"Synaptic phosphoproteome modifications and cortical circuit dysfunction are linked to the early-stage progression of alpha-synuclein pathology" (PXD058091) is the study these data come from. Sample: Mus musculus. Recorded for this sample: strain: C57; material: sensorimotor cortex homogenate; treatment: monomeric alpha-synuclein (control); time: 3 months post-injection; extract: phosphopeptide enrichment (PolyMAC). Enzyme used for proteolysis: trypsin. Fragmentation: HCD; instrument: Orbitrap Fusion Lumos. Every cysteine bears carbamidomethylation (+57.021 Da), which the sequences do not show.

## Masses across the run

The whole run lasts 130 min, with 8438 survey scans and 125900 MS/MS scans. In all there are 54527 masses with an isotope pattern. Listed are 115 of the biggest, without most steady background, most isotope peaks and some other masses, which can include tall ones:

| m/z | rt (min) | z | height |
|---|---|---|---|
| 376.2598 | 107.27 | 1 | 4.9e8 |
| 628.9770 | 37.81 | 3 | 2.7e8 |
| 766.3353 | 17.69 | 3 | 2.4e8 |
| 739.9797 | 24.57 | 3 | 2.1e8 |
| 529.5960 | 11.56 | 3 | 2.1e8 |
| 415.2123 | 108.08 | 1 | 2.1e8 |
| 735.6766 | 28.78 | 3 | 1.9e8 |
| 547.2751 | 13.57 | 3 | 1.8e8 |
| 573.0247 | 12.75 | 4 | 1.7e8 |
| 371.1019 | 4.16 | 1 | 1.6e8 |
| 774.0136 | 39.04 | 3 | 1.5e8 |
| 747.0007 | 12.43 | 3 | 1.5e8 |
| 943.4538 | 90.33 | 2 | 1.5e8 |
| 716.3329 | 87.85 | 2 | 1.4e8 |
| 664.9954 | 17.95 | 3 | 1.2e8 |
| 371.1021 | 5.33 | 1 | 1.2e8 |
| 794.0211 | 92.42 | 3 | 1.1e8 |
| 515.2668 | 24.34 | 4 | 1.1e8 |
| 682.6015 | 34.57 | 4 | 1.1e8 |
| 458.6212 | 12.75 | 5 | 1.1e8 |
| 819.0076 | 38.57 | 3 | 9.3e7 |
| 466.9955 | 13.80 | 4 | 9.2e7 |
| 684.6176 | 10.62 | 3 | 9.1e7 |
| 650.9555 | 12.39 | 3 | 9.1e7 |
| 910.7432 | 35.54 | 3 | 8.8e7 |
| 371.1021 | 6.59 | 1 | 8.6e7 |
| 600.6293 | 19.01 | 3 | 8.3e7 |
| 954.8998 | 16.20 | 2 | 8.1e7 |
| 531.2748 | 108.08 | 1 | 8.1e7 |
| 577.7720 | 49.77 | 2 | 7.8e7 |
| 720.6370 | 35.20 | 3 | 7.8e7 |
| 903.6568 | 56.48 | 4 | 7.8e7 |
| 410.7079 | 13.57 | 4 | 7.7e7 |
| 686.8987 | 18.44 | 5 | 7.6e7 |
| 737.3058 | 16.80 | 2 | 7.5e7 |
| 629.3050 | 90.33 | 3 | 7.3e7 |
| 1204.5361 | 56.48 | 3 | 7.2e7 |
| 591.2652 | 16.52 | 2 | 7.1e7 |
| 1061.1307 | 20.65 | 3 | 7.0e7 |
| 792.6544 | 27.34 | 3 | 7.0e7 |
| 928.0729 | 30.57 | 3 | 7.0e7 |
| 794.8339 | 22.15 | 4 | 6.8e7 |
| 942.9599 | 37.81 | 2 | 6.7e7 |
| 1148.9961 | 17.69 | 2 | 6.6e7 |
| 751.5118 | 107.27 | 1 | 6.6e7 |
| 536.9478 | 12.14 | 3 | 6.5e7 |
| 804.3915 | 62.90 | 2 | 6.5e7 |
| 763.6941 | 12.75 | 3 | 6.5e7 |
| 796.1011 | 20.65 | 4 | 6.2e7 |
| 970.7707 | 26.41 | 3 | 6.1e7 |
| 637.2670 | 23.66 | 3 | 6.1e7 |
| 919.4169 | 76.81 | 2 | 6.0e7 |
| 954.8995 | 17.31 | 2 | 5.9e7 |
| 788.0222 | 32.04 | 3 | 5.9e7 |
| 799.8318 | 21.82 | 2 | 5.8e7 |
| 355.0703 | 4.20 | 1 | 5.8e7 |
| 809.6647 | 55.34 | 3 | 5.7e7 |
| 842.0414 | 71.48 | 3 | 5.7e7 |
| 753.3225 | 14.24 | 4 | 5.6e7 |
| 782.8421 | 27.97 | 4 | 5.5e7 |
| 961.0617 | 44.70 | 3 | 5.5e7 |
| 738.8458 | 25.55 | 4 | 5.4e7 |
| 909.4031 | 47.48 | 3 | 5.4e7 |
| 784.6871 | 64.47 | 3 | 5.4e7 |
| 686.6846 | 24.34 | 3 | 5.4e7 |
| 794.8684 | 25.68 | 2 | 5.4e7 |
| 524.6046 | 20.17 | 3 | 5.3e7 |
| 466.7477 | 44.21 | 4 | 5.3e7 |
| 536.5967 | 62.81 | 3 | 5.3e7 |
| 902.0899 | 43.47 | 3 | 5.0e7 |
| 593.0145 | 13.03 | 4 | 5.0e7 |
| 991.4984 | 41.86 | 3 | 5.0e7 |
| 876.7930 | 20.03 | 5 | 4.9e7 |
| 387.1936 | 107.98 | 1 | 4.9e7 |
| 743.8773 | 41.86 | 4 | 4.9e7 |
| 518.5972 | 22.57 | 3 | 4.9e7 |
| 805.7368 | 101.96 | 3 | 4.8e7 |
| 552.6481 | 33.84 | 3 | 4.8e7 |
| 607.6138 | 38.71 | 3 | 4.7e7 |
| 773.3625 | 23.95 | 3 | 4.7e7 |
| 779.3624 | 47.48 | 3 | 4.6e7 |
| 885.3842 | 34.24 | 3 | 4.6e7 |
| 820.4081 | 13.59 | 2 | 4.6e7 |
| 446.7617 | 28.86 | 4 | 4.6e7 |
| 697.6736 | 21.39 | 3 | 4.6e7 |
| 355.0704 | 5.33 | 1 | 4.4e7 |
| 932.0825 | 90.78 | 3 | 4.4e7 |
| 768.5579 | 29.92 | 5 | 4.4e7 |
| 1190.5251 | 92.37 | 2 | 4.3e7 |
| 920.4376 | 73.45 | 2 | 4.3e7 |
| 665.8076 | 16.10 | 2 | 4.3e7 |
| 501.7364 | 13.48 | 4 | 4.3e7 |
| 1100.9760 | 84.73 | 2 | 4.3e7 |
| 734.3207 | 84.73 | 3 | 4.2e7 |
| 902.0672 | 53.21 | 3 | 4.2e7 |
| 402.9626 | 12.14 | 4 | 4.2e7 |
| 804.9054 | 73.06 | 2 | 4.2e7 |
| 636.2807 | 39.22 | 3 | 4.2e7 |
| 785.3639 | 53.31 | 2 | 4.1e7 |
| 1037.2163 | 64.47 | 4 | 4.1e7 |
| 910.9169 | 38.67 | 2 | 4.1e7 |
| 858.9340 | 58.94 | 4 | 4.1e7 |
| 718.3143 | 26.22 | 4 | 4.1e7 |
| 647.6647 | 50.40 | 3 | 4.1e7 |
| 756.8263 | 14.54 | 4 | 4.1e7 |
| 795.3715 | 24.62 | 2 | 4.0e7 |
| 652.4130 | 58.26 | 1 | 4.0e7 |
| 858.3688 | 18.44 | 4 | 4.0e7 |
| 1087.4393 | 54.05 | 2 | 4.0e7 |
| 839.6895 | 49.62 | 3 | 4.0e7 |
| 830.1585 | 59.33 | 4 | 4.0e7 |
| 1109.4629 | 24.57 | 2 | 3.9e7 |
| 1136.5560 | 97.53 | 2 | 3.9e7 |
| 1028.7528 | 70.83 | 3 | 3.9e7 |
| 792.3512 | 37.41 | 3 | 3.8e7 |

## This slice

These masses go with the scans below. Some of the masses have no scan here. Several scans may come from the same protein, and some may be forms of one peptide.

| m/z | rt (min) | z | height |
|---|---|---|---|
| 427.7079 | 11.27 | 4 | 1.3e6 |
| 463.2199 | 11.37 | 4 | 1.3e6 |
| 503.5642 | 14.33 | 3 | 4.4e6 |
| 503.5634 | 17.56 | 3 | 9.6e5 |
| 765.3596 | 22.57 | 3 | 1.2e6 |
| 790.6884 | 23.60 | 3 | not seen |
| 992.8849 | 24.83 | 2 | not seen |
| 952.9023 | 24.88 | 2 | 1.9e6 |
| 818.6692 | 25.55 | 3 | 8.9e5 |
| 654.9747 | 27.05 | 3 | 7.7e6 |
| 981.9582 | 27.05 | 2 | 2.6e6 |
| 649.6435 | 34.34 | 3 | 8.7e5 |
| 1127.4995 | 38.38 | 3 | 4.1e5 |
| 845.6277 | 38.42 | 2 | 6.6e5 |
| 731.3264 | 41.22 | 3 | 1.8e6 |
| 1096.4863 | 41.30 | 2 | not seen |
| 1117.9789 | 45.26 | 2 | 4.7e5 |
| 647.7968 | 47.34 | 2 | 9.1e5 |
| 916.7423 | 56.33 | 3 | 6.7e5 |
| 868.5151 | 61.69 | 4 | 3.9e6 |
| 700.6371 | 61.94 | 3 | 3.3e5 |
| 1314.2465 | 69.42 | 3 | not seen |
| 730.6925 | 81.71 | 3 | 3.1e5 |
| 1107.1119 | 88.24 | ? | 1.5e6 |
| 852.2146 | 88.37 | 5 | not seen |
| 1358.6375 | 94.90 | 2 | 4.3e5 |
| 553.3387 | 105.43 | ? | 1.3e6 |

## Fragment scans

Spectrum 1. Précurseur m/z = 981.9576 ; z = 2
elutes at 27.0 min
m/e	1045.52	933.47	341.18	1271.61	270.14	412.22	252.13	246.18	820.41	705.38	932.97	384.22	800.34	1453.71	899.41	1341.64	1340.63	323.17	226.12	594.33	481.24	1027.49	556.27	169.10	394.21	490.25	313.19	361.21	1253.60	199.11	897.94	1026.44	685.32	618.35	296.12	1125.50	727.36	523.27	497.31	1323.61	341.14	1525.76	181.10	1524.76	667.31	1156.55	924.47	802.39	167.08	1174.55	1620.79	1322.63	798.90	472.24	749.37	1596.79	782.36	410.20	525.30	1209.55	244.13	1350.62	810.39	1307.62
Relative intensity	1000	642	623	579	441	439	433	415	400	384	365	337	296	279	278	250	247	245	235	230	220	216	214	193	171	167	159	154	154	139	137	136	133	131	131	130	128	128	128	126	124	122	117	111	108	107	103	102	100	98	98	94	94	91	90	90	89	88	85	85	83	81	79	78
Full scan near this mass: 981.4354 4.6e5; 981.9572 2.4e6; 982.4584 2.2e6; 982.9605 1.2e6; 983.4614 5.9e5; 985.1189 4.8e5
Explained peaks: [(246.18, "y2"), (361.21, "y3"), (490.25, "y4"), (618.35, "y5"), (705.38, "y6"), (1045.52, "y9"), (1174.55, "y10"), (1271.61, "y11"), (169.10, "b2"), (270.14, "b3"), (341.18, "b4"), (412.22, "b5"), (525.30, "b6"), (472.24, "y4-18"), (802.39, "y7-18"), (1156.55, "y10-18"), (1253.60, "y11-18"), (1340.63, "y12-98"), (1453.71, "y13-98"), (727.36, "y13-98(2+)"), (1524.76, "y14-98"), (252.13, "b3-18"), (323.17, "b4-18"), (394.21, "b5-18"), (594.33, "b7-98"), (1125.50, "b11-18"), (313.19, "a4"), (384.22, "a5"), (497.31, "a6"), (932.97, "p-98(2+)"), (181.10, "internal PT-18"), (199.11, "internal PT"), (226.12, "internal PQ"), (244.13, "internal TAA"), (341.14, "internal PQD"), (556.27, "internal PQDSK"), (685.32, "internal PQDSKE"), (933.47, "p-98(2+) isotope"), (1341.64, "y12-98 isotope"), (1525.76, "y14-98 isotope")]
Candidates:
- APTAALS(ph)PEPQDSKEDVK	firm
Source protein: Scaffold attachment factor B1 (Safb, D3YXK2) (or a close relative)

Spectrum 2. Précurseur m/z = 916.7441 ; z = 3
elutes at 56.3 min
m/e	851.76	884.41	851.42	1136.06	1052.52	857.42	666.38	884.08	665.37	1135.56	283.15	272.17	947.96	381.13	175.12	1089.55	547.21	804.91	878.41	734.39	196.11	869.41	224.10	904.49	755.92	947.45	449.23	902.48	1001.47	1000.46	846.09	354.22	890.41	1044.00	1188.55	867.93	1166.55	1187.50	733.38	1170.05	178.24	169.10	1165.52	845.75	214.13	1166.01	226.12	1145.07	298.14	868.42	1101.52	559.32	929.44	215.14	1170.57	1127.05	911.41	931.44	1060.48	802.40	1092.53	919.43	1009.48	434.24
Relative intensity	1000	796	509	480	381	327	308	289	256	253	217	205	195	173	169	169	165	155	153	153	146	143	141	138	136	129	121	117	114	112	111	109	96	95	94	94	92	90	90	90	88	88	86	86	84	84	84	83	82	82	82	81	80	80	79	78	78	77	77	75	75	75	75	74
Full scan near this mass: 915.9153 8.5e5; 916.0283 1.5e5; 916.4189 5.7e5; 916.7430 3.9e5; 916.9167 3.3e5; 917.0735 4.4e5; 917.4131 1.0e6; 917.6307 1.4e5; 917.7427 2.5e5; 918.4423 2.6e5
Explained peaks: [(175.12, "y1"), (559.32, "y5"), (802.40, "y8"), (931.44, "y9"), (1060.48, "y10"), (869.41, "y16(2+)"), (947.45, "y18(2+)"), (1052.52, "y20(2+)"), (214.13, "b2"), (381.13, "b3"), (354.22, "y3-17"), (1044.00, "y20-17(2+)"), (1135.56, "y22-98(2+)"), (283.15, "b3-98"), (547.21, "b5-98"), (884.08, "p-98(3+)"), (884.41, "p-98(3+) isotope"), (947.96, "y18(2+) isotope"), (1136.06, "y22-98(2+) isotope")]
Candidates:
- GRS(ph)PS(ph)PLGVGSETFREEGGESTPVR	good
Source protein: Microtubule cross-linking factor 1 (Mtcl1, Q3UHU5)

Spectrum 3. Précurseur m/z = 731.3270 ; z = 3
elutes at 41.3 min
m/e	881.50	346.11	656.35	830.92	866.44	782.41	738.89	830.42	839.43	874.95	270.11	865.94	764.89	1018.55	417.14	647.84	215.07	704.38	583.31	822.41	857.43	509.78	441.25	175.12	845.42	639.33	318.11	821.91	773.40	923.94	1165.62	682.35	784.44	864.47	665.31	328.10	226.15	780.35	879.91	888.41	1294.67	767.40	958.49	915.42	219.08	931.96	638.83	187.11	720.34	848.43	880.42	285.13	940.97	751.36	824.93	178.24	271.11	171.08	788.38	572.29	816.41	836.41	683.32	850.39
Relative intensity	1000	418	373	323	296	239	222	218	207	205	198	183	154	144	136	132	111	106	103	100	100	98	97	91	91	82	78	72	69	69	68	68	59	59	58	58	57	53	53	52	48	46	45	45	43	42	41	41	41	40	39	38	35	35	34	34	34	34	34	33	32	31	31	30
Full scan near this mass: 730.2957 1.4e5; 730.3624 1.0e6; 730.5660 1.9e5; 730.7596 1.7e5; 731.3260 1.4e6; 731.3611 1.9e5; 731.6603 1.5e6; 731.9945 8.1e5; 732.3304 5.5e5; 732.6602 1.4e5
Explained peaks: [(175.12, "y1"), (656.35, "y5"), (784.44, "y6"), (881.50, "y7"), (441.25, "y7(2+)"), (1018.55, "y8"), (509.78, "y8(2+)"), (1165.62, "y9"), (583.31, "y9(2+)"), (1294.67, "y10"), (647.84, "y10(2+)"), (704.38, "y11(2+)"), (888.41, "y14(2+)"), (923.94, "y15(2+)"), (215.07, "b2"), (346.11, "b3"), (417.14, "b4"), (639.33, "y5-17"), (864.47, "y7-17"), (638.83, "y10-18(2+)"), (738.89, "y12-98(2+)"), (782.41, "y13-98(2+)"), (839.43, "y14-98(2+)"), (879.91, "y14-17(2+)"), (874.95, "y15-98(2+)"), (915.42, "y15-17(2+)"), (328.10, "b3-18"), (318.11, "a3"), (226.15, "internal PK"), (285.13, "internal FH")]
Candidates:
- (ac)-GDMANSS(ph)IEFHPKPQQQR	good
Source protein: Calcium-transporting ATPase (Atp2b3, Q0VF55)

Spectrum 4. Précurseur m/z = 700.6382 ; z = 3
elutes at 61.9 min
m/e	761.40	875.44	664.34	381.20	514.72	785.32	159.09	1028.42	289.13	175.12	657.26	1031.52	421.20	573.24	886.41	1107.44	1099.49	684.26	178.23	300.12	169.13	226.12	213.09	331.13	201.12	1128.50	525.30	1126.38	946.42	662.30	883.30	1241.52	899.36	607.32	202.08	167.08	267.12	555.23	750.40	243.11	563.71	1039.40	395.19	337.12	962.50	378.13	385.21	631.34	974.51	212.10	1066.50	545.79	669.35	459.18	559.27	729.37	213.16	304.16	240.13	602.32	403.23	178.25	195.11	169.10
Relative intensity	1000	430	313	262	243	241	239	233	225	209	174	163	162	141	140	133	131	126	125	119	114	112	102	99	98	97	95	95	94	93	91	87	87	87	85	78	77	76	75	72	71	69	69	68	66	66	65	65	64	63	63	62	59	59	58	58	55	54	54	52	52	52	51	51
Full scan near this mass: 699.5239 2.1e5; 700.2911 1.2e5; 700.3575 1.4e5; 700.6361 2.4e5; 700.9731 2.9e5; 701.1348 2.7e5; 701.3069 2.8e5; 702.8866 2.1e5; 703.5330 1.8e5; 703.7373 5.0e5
Explained peaks: [(175.12, "y1"), (304.16, "y2"), (403.23, "y3"), (607.32, "y5"), (664.34, "y6"), (761.40, "y7"), (381.20, "y7(2+)"), (875.44, "y8"), (974.51, "y9"), (1031.52, "y10"), (378.13, "b7(2+)"), (883.30, "b8"), (563.71, "b10(2+)"), (886.41, "y16-17(2+)"), (243.11, "b5-98(2+)"), (657.26, "b7-98"), (785.32, "b8-98"), (1028.42, "b10-98"), (514.72, "b10-98(2+)"), (1241.52, "b12-98"), (212.10, "internal NP"), (159.09, "Imm-W")]
Candidates:
- S(ph)GSRN(deam)GDQWGVNPGGFVER	good
Source protein: Ankyrin repeat and sterile alpha motif domain-containing protein 1B (Anks1b, Q8BIZ1)

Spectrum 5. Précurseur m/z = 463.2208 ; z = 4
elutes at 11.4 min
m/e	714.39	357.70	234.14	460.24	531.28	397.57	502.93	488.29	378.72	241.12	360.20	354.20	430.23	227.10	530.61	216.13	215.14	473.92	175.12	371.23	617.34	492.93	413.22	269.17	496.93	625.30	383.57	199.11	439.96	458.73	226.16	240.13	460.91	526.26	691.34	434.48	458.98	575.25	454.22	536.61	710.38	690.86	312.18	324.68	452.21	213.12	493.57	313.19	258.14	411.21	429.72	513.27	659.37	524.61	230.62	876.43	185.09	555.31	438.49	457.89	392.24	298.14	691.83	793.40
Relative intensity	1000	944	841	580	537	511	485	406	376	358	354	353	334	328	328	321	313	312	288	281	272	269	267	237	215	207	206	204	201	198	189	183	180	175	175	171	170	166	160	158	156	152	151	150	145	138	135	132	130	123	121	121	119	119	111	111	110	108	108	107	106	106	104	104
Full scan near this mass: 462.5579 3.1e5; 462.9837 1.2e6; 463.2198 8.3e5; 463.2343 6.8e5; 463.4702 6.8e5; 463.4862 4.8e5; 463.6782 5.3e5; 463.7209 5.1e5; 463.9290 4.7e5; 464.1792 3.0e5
Explained peaks: [(175.12, "y1"), (360.20, "y3"), (488.29, "y4"), (617.34, "y5"), (714.39, "y6"), (357.70, "y6(2+)"), (413.22, "y7-18(2+)"), (710.38, "y12-98(2+)")]
Candidates:
- GSTSS(ph)TRLHEPEKNAR	tentative
- GSTSST(ph)RLHEPEKNAR	speculative
- GS(ph)TSSTRLHEPEKNAR	speculative
- GSTS(ph)STRLHEPEKNAR	speculative
Same sequence; the site is what is uncertain.
Source protein: Tyrosine-protein phosphatase non-receptor type substrate 1 (Sirpa, P97797)

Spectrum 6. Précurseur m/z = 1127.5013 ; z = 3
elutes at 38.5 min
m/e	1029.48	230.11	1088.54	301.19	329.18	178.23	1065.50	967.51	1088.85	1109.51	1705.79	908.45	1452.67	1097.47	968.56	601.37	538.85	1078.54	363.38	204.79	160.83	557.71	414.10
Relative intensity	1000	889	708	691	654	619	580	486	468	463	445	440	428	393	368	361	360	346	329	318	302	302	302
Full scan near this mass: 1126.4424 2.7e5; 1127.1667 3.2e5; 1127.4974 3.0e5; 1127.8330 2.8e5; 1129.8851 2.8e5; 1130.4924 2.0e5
Explained peaks: [(601.37, "y5"), (301.19, "y5(2+)"), (1065.50, "y9"), (230.11, "b3"), (329.18, "b4"), (908.45, "b9"), (1452.67, "b14"), (967.51, "y9-98")]
Candidates:
- SAAVLEEHAQEDTAQETHLSS(ph)PAES(ph)PQKTK with an M+1 precursor	tentative
Source protein: Ankyrin repeat and sterile alpha motif domain-containing protein 1B (Anks1b, Q8BIZ1), if the peptide is right

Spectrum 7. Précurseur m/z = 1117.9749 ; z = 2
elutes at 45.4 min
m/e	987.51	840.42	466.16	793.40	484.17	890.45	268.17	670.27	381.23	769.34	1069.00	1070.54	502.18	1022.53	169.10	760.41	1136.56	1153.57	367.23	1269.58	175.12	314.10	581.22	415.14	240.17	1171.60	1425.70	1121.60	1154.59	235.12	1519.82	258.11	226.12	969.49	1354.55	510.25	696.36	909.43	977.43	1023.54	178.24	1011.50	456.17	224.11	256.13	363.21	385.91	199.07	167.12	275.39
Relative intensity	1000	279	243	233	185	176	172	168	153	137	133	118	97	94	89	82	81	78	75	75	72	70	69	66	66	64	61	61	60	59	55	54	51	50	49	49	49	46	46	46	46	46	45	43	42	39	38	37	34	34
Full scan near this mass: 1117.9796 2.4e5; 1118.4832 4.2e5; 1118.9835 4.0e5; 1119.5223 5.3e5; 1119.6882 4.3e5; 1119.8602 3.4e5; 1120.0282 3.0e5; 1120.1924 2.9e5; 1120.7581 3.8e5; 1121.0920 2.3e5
Explained peaks: [(381.23, "y3"), (793.40, "y7"), (890.45, "y8"), (987.51, "y9"), (1269.58, "y11"), (363.21, "y3-18"), (969.49, "y9-18"), (1070.54, "y10-98"), (1171.60, "y11-98"), (199.07, "b2-98"), (314.10, "b3-98"), (415.14, "b4-98"), (502.18, "b5-98"), (670.27, "b7-98"), (769.34, "b8-98"), (169.10, "internal PA"), (235.12, "internal PH"), (256.13, "internal SPA"), (268.17, "internal PAV"), (367.23, "internal PAVV")]
Candidates:
- (ac)-SS(ph)DTSPAVVTT(ph)PPPPSMPHK	tentative
- (ac)-S(ph)SDTSPAVVTT(ph)PPPPSMPHK	speculative
- (ac)-SSDTS(ph)PAVVTT(ph)PPPPSMPHK	speculative
- (ac)-SSDT(ph)SPAVVTT(ph)PPPPSMPHK	speculative
Same sequence; the site is what is uncertain.
Source protein: Gamma-adducin (Add3, Q9QYB5)

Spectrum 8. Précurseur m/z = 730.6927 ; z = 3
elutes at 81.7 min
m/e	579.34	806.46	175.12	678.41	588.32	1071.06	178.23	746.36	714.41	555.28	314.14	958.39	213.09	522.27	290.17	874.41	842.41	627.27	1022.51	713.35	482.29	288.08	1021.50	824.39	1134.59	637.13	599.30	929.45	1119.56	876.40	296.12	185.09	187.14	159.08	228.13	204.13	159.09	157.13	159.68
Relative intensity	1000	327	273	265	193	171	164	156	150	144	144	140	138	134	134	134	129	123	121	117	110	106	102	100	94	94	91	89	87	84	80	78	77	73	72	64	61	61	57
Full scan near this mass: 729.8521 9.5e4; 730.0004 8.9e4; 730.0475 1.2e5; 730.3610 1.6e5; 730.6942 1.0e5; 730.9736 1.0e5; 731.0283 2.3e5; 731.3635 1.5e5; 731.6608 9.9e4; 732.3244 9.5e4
Explained peaks: [(175.12, "y1"), (482.29, "y4"), (579.34, "y5"), (290.17, "y5(2+)"), (678.41, "y6"), (806.46, "y7"), (958.39, "b8"), (1022.51, "y18-17(2+)"), (185.09, "internal PD-28"), (213.09, "internal PD"), (228.13, "internal QV"), (296.12, "internal PDT-18"), (314.14, "internal PDT"), (555.28, "internal PDTLQ")]
Candidates:
- EAKS(ph)SFDLPDTLQVPGLHR	tentative
- EAKSS(ph)FDLPDTLQVPGLHR	speculative
- EAKSSFDLPDT(ph)LQVPGLHR	speculative
Same sequence; the site is what is uncertain.
Source protein: Voltage-dependent T-type calcium channel subunit alpha (Cacna1g, Q5SUF7)

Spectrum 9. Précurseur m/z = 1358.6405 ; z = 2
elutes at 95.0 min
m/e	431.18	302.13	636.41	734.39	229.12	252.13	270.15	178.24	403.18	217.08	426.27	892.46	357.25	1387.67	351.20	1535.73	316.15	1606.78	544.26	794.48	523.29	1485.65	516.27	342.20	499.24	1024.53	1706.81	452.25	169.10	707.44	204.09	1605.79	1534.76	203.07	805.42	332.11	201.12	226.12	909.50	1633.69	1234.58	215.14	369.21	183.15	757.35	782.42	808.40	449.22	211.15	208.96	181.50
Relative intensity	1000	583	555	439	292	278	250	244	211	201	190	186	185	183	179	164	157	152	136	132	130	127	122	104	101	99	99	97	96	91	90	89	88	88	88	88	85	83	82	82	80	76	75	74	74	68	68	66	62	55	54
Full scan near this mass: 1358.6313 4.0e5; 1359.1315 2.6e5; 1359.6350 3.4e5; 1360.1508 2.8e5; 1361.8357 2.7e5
Explained peaks: [(357.25, "y3"), (734.39, "y6"), (805.42, "y7"), (892.46, "y8"), (1485.65, "y13"), (203.07, "b2"), (302.13, "b3"), (431.18, "b4"), (544.26, "b5"), (426.27, "y4-98"), (636.41, "y6-98"), (794.48, "y8-98"), (909.50, "y9-98"), (1024.53, "y10-98"), (1387.67, "y13-98"), (1605.79, "y15-98"), (403.18, "a4"), (169.10, "internal PA"), (183.15, "internal IP-28"), (201.12, "internal TV"), (211.15, "internal IP"), (229.12, "internal VE"), (252.13, "internal PAT-18"), (270.15, "internal PAT"), (342.20, "internal VEI"), (369.21, "internal PATV"), (1606.78, "y15-98 isotope")]
Candidates:
- SDVEIPATVTAFSFEDDSAPLS(ph)PLK	firm
Source protein: Gamma-adducin (Add3, Q9QYB5)

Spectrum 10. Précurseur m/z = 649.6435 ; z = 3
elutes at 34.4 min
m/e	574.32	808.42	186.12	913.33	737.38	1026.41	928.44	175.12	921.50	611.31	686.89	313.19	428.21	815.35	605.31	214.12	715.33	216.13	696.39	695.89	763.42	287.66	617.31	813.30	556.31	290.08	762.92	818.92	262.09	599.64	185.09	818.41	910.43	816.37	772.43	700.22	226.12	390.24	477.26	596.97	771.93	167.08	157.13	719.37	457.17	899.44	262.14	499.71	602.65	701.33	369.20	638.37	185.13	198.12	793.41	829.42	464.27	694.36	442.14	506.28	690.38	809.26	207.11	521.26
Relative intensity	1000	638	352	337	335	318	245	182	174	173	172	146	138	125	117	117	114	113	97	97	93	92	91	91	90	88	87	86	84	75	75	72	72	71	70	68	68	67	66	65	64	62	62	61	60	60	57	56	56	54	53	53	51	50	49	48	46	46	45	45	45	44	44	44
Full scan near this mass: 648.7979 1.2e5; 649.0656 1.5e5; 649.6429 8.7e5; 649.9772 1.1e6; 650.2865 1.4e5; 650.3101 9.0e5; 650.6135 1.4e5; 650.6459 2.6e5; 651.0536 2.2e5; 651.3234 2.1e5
Explained peaks: [(262.14, "y2"), (390.24, "y3"), (477.26, "y4"), (574.32, "y5"), (287.66, "y5(2+)"), (737.38, "y6"), (369.20, "y6(2+)"), (808.42, "y7"), (921.50, "y8"), (214.12, "b2"), (913.33, "b8"), (457.17, "b8(2+)"), (1026.41, "b9"), (556.31, "y5-18"), (719.37, "y6-18"), (818.41, "y15-98(2+)"), (815.35, "b8-98"), (928.44, "b9-98"), (521.26, "b10-98(2+)"), (186.12, "a2"), (157.13, "internal IA-28"), (167.08, "internal PS-18"), (185.09, "internal PS"), (185.13, "internal IA"), (198.12, "internal KS-18"), (216.13, "internal KS"), (313.19, "internal PSK"), (428.21, "internal PSKD"), (818.92, "y15-98(2+) isotope")]
Candidates:
- NVS(ph)KSDSDLIAYPSKDK	tentative
- NVSKS(ph)DSDLIAYPSKDK	speculative
- NVSKSDS(ph)DLIAYPSKDK	speculative
Same sequence; the site is what is uncertain.
Source protein: Ankyrin repeat and sterile alpha motif domain-containing protein 1B (Anks1b, Q8BIZ1)

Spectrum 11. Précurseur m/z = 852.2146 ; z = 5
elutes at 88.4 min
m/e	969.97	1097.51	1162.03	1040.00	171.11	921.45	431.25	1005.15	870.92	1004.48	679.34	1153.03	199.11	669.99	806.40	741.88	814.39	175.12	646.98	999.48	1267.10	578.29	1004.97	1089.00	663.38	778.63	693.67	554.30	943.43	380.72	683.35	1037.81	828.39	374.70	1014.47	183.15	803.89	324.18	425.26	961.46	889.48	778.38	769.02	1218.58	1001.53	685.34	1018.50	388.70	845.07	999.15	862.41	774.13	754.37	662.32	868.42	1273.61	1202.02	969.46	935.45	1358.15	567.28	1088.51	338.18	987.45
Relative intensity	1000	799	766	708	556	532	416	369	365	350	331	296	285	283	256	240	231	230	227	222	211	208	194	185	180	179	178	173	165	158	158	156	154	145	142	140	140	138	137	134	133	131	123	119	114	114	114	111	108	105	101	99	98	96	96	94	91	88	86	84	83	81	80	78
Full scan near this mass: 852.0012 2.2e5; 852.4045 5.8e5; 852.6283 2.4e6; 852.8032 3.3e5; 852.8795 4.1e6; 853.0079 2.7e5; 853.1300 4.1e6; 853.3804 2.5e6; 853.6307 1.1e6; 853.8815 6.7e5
Explained peaks: [(868.42, "y13(2+)"), (679.34, "b6"), (889.48, "b8")]
Candidates:
- LLLTGT(ph)PLQNSLMELWSLM(ox)HFLMPHVFQS(ph)HREFK	speculative
- LLLT(ph)GTPLQNSLMELWSLM(ox)HFLMPHVFQS(ph)HREFK	speculative
- LLLTGT(ph)PLQNSLMELWS(ph)LM(ox)HFLMPHVFQSHREFK	speculative
- LLLT(ph)GTPLQNS(ph)LMELWSLMHFLM(ox)PHVFQSHREFK	speculative
Same sequence; the site is what is uncertain.
Source protein: Snf2-related CREBBP activator protein (Srcap, A0A087WQ44), if the peptide is right

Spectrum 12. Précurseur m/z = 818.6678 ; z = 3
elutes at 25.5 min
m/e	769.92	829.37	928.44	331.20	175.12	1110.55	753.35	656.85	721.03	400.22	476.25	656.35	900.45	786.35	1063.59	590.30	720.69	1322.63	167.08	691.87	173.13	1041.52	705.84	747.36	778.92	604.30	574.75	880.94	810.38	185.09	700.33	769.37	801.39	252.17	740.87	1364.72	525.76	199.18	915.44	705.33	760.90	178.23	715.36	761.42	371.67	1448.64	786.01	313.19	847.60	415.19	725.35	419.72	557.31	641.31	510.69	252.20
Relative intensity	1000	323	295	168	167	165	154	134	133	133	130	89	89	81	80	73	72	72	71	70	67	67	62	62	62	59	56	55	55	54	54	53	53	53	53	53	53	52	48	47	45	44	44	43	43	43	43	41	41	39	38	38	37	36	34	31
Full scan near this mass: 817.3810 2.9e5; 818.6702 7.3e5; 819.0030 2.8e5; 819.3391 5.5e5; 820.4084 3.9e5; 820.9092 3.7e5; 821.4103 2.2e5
Explained peaks: [(331.20, "y3"), (810.38, "y7"), (185.09, "b2"), (700.33, "b6"), (829.37, "b7"), (415.19, "b7(2+)"), (928.44, "b8"), (1041.52, "b9"), (313.19, "y3-18"), (400.22, "y4-98"), (574.75, "y11-98(2+)"), (167.08, "b2-18"), (1110.55, "b10-98"), (604.30, "b11-98(2+)"), (1322.63, "b12-98"), (900.45, "a8"), (786.01, "p-98(3+)"), (786.35, "p-98(3+) isotope")]
Candidates:
- SPERTEEVLS(ph)PDGS(ph)PSKS(ph)PSK	good
Source protein: Gamma-adducin (Add3, Q9QYB5)

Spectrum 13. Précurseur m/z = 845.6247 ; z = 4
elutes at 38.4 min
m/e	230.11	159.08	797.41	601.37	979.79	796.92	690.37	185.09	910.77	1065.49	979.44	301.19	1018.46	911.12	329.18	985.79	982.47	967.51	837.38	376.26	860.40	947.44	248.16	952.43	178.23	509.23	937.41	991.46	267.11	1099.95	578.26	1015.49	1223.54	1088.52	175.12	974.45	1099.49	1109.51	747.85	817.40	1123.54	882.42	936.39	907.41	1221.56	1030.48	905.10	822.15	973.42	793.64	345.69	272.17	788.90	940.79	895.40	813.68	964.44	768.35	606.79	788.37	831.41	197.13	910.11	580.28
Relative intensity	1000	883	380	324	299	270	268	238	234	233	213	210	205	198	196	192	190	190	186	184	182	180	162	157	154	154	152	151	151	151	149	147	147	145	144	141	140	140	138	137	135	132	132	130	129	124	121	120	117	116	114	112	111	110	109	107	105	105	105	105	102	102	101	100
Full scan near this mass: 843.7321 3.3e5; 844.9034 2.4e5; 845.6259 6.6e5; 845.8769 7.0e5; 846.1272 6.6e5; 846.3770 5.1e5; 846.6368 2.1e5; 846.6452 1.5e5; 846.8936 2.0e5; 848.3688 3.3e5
Explained peaks: [(248.16, "y2"), (376.26, "y3"), (601.37, "y5"), (301.19, "y5(2+)"), (1065.49, "y9"), (159.08, "b2"), (230.11, "b3"), (329.18, "b4"), (967.51, "y9-98"), (1221.56, "y11-98")]
Candidates:
- SAAVLEEHAQEDTAQETHLSS(ph)PAES(ph)PQKTK	fair
- SAAVLEEHAQEDTAQETHLS(ph)SPAES(ph)PQKTK	speculative
Same sequence; the site is what is uncertain.
Source protein: Ankyrin repeat and sterile alpha motif domain-containing protein 1B (Anks1b, Q8BIZ1)

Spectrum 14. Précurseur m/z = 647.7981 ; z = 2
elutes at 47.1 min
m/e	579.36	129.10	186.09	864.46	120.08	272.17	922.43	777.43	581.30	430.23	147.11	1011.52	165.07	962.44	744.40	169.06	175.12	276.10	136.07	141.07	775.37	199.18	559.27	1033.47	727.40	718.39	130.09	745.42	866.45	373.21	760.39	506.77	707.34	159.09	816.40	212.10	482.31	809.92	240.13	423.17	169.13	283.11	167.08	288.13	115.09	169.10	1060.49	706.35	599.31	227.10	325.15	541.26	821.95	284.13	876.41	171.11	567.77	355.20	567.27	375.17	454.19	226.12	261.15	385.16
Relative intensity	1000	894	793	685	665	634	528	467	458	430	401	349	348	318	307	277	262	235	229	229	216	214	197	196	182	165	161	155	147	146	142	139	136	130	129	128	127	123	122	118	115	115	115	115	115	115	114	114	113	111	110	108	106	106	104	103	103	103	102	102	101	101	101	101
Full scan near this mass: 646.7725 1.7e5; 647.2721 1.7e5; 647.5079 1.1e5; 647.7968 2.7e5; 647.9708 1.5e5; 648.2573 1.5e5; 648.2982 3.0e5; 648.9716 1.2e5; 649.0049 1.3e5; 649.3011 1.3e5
Explained peaks: [(175.12, "y1"), (272.17, "y2"), (482.31, "y4"), (579.36, "y5"), (962.44, "y8"), (186.09, "b2"), (777.43, "y7-98"), (864.46, "y8-98"), (1011.52, "y9-98"), (169.06, "b2-17"), (120.08, "Imm-F")]
Candidates:
- ANFSES(ph)PPLPR	good
Source protein: Proline rich 36 (Prr36, E9PV26)

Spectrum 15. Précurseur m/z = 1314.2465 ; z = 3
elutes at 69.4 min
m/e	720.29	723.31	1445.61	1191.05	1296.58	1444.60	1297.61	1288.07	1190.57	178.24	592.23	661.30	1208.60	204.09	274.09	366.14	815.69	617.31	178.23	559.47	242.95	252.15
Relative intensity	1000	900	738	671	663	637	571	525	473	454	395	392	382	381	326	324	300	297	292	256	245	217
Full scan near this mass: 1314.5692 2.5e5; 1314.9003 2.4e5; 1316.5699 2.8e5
Explained peaks: -
Candidates: unassigned

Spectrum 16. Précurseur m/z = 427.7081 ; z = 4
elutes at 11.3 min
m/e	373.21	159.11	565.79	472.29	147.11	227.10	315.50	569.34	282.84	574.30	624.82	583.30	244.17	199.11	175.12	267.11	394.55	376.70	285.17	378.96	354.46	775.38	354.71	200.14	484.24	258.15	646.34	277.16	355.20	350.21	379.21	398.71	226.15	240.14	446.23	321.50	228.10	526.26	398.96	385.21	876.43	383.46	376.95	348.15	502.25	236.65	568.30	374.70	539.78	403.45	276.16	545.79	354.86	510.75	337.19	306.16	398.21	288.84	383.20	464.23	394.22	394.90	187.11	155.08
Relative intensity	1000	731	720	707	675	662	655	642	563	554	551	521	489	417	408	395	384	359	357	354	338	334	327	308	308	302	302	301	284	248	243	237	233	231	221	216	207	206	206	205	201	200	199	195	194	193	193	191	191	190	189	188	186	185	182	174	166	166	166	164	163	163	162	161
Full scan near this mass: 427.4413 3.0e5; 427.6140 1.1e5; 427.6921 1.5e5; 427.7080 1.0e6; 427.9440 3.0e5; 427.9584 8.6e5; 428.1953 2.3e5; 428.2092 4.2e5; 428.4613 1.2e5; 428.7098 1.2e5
Explained peaks: [(147.11, "y1"), (276.16, "y2"), (373.21, "y3"), (187.11, "y3(2+)"), (502.25, "y4"), (376.70, "y6(2+)"), (337.19, "y8(3+)"), (200.14, "b2"), (258.15, "y2-18"), (355.20, "y3-18"), (484.24, "y4-18"), (539.78, "y9-98(2+)"), (583.30, "y10-98(2+)"), (240.14, "b3-17")]
Candidates:
- AKGSTSS(ph)TRLHEPEK	tentative
- AKGSTSST(ph)RLHEPEK	speculative
- AKGSTS(ph)STRLHEPEK	speculative
Same sequence; the site is what is uncertain.
Source protein: Tyrosine-protein phosphatase non-receptor type substrate 1 (Sirpa, P97797)

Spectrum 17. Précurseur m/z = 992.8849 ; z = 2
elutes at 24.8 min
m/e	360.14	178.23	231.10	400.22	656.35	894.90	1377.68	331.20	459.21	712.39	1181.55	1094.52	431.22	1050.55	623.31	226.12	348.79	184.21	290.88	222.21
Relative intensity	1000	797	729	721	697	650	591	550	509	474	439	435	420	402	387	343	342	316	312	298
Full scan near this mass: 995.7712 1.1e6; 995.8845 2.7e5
Relative to scan 12, this peptide measures about 469.23 Da lighter. The peaks in common include scan 12's y3. Shifted by that mass: scan 12's b6 to 231.10 (b2 here), b7 to 360.14 (b3 here), b8 to 459.21 (b4 here).
Explained peaks: [(331.20, "y3"), (231.10, "b2"), (360.14, "b3"), (459.21, "b4"), (400.22, "y4-98"), (712.39, "y7-98")]
Candidates:
- TEEVLS(ph)PDGS(ph)PSKS(ph)PSK	fair
Source protein: Gamma-adducin (Add3, Q9QYB5), if the peptide is right

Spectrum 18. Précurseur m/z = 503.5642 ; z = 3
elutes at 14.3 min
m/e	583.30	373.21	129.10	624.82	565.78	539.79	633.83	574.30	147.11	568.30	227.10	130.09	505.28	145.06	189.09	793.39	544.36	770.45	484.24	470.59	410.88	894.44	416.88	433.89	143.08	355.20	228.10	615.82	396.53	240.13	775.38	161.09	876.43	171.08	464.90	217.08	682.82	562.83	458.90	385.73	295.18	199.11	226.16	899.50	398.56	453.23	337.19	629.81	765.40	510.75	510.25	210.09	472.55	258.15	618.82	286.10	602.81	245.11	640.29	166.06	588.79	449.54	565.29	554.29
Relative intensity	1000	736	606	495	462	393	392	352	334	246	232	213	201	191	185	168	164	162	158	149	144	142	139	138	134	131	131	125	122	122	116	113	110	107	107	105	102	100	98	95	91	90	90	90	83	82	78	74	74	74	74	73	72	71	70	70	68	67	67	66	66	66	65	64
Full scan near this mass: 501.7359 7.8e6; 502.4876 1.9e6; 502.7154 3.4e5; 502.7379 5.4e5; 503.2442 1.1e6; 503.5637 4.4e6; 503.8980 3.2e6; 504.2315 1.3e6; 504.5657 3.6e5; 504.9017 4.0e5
Explained peaks: [(147.11, "y1"), (373.21, "y3"), (505.28, "y8(2+)"), (682.82, "y11(2+)"), (145.06, "b2"), (129.10, "y1-18"), (130.09, "y1-17"), (258.15, "y2-18"), (355.20, "y3-18"), (484.24, "y4-18"), (539.79, "y9-98(2+)"), (583.30, "y10-98(2+)"), (633.83, "y11-98(2+)"), (228.10, "b3-18")]
Candidates:
- GSTSS(ph)TRLHEPEK	good
Source protein: Tyrosine-protein phosphatase non-receptor type substrate 1 (Sirpa, P97797)

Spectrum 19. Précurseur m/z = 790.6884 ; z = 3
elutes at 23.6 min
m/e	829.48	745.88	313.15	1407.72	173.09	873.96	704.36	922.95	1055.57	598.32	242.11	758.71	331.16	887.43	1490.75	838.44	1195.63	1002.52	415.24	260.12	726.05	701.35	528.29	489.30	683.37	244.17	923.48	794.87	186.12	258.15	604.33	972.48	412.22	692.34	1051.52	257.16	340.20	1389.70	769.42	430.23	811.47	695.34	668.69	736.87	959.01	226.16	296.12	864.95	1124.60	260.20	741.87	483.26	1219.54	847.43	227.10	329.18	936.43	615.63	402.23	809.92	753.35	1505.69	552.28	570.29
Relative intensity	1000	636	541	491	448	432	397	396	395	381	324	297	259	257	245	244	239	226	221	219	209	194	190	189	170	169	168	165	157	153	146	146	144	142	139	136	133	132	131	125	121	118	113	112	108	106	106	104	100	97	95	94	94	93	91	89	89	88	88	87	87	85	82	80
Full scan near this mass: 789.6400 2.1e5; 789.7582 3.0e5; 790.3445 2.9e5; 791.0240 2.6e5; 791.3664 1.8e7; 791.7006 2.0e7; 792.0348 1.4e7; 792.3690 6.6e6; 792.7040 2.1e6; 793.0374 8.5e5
Explained peaks: -
Candidates: not identified

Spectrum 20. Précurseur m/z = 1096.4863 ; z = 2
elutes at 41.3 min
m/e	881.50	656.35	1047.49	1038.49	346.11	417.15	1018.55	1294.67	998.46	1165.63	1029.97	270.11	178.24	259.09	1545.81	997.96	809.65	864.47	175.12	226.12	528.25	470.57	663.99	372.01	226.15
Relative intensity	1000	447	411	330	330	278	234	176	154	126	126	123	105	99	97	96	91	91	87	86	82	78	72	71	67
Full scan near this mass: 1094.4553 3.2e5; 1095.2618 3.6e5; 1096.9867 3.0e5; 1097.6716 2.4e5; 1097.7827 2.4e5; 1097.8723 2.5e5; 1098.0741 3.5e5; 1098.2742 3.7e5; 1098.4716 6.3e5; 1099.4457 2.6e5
Explained peaks: [(175.12, "y1"), (656.35, "y5"), (881.50, "y7"), (1018.55, "y8"), (1165.63, "y9"), (1294.67, "y10"), (346.11, "b3"), (417.15, "b4"), (864.47, "y7-17"), (1047.49, "p-98(2+)"), (226.12, "internal PQ")]
Candidates:
- (ac)-GDMANS(ph)SIEFHPKPQQQR	tentative
- (ac)-GDMANSS(ph)IEFHPKPQQQR	tentative
Same sequence; the site is what is uncertain.
Source protein: Calcium-transporting ATPase (Atp2b3, Q0VF55)

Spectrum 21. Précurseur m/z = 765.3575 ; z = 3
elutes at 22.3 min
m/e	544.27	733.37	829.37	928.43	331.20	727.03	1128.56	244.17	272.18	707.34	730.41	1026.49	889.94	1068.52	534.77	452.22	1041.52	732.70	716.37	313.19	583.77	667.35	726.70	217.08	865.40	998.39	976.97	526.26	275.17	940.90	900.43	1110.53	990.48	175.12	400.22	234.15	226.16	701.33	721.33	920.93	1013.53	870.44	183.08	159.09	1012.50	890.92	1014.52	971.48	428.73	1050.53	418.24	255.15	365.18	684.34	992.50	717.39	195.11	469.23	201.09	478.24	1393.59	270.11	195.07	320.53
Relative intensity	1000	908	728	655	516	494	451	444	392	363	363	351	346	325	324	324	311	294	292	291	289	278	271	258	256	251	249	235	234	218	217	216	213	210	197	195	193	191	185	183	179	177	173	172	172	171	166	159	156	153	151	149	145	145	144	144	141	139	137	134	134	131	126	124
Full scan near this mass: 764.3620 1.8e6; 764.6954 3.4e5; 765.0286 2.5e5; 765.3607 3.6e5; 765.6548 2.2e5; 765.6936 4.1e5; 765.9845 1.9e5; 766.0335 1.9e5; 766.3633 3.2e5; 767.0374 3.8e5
Against scan 12, the neutral mass is about 159.93 Da lighter. Recurring here: scan 12's b7, b8, b9 and y3.
Explained peaks: [(234.15, "y2"), (331.20, "y3"), (418.24, "y4"), (730.41, "y7"), (583.77, "y11(2+)"), (733.37, "y14(2+)"), (829.37, "b7"), (928.43, "b8"), (1041.52, "b9"), (1128.56, "b10"), (313.19, "y3-18"), (400.22, "y4-18"), (428.73, "y9-98(2+)"), (971.48, "y10-98"), (1068.52, "y11-98"), (534.77, "y11-98(2+)"), (1110.53, "b10-18"), (889.94, "b17-98(2+)"), (1013.53, "a9"), (732.70, "p-98(3+)"), (270.11, "internal PDG")]
Candidates:
- SPERTEEVLSPDGS(ph)PSKSPSK	firm
Source protein: Gamma-adducin (Add3, Q9QYB5)

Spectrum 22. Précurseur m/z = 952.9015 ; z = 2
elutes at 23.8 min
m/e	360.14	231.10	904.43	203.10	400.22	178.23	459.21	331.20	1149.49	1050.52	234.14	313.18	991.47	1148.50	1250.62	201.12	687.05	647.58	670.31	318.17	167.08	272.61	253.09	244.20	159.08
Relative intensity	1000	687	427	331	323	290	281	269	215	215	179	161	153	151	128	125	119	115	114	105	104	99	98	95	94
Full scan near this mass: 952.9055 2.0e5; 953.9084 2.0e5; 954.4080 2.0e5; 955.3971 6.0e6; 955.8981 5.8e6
Explained peaks: [(234.14, "y2"), (331.20, "y3"), (231.10, "b2"), (360.14, "b3"), (459.21, "b4"), (313.18, "y3-18"), (400.22, "y4-98"), (1148.50, "y11-98"), (203.10, "a2"), (201.12, "internal LS")]
Candidates:
- TEEVLSPDGS(ph)PSKS(ph)PSK	fair
- TEEVLSPDGSPS(ph)KS(ph)PSK	speculative
Same sequence; the site is what is uncertain.
Source protein: Gamma-adducin (Add3, Q9QYB5), if the peptide is right

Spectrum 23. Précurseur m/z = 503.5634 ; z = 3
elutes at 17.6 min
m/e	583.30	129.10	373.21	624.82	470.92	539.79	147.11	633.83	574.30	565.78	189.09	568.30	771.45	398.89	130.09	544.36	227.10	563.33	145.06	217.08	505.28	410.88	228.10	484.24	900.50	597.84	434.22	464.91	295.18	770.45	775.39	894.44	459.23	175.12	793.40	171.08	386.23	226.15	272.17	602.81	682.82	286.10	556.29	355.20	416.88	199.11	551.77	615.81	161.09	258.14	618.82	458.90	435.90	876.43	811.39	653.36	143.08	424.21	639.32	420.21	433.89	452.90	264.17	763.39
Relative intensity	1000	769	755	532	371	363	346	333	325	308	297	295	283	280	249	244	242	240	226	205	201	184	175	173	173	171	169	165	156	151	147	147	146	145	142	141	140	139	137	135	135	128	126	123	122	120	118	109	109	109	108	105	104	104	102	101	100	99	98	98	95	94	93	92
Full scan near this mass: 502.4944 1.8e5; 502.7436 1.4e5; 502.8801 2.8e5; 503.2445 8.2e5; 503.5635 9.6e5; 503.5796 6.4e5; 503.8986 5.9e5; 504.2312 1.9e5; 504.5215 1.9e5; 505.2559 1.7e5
The same precursor as scan 18, but 3 min later. Recurring here: that scan's b2, y1, y3, y8(2+) and y11(2+).
Explained peaks: [(147.11, "y1"), (373.21, "y3"), (639.32, "y5"), (505.28, "y8(2+)"), (682.82, "y11(2+)"), (145.06, "b2"), (129.10, "y1-18"), (130.09, "y1-17"), (258.14, "y2-18"), (355.20, "y3-18"), (484.24, "y4-18"), (539.79, "y9-98(2+)"), (583.30, "y10-98(2+)"), (633.83, "y11-98(2+)"), (228.10, "b3-18")]
Candidates:
- GSTSS(ph)TRLHEPEK	good
- GSTSST(ph)RLHEPEK	speculative
Same sequence; the site is what is uncertain.
Source protein: Tyrosine-protein phosphatase non-receptor type substrate 1 (Sirpa, P97797)

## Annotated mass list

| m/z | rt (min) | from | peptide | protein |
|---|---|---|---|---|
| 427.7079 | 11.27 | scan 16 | AKGSTSS(ph)TRLHEPEK (site uncertain) | Sirpa |
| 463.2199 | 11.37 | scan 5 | GSTSS(ph)TRLHEPEKNAR (site uncertain) | Sirpa |
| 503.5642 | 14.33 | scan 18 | GSTSS(ph)TRLHEPEK | Sirpa |
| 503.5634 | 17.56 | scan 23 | GSTSS(ph)TRLHEPEK (site uncertain) | Sirpa |
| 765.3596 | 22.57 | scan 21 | SPERTEEVLSPDGS(ph)PSKSPSK | Add3 |
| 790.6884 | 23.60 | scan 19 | not assigned | - |
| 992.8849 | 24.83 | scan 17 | TEEVLS(ph)PDGS(ph)PSKS(ph)PSK (uncertain) | Add3, if the peptide is right |
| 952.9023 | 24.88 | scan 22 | TEEVLSPDGS(ph)PSKS(ph)PSK (uncertain) | Add3, if the peptide is right |
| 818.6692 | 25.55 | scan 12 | SPERTEEVLS(ph)PDGS(ph)PSKS(ph)PSK | Add3 |
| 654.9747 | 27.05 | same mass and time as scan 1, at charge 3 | APTAALS(ph)PEPQDSKEDVK | Safb (or a close relative) |
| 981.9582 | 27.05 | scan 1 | APTAALS(ph)PEPQDSKEDVK | Safb (or a close relative) |
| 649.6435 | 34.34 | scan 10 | NVS(ph)KSDSDLIAYPSKDK (site uncertain) | Anks1b |
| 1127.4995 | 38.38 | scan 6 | SAAVLEEHAQEDTAQETHLSS(ph)PAES(ph)PQKTK with an M+1 precursor (uncertain) | Anks1b, if the peptide is right |
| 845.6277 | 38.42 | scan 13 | SAAVLEEHAQEDTAQETHLSS(ph)PAES(ph)PQKTK (site uncertain) | Anks1b |
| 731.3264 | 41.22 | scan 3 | (ac)-GDMANSS(ph)IEFHPKPQQQR | Atp2b3 |
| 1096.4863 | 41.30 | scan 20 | (ac)-GDMANS(ph)SIEFHPKPQQQR (site uncertain) | Atp2b3 |
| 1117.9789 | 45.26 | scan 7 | (ac)-SS(ph)DTSPAVVTT(ph)PPPPSMPHK (site uncertain) | Add3 |
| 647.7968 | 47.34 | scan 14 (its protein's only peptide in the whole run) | ANFSES(ph)PPLPR | Prr36 (rests on one peptide) |
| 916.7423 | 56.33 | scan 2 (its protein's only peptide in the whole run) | GRS(ph)PS(ph)PLGVGSETFREEGGESTPVR | Mtcl1 (rests on one peptide) |
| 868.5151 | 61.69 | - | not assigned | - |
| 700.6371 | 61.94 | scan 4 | S(ph)GSRN(deam)GDQWGVNPGGFVER | Anks1b |
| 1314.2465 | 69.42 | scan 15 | not assigned | - |
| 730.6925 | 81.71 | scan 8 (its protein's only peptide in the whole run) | EAKS(ph)SFDLPDTLQVPGLHR (site uncertain) | Cacna1g (rests on one peptide) |
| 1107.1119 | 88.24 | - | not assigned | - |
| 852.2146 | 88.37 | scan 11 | LLLTGT(ph)PLQNSLMELWSLM(ox)HFLMPHVFQS(ph)HREFK (only a guess) | Srcap, if the peptide is right |
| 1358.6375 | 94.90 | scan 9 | SDVEIPATVTAFSFEDDSAPLS(ph)PLK | Add3 |
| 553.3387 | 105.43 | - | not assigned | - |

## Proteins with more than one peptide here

- Scans 4, 10 and 13: 3 peptides of Ankyrin repeat and sterile alpha motif domain-containing protein 1B (Anks1b, Q8BIZ1). These scans cover residues 291-320, 694-712 and 734-750 of its 1259 residues. Scan 6 may belong here too.
- Scans 5, 16, 18 and 23: 3 peptides of Tyrosine-protein phosphatase non-receptor type substrate 1 (Sirpa, P97797). These scans cover residues 403-420 of its 513 residues.
- Scans 7, 9, 12 and 21: 3 peptides of Gamma-adducin (Add3, Q9QYB5). These scans cover residues 2-21, 402-426 and 664-684 of its 706 residues. Scans 17 and 22 may belong here too.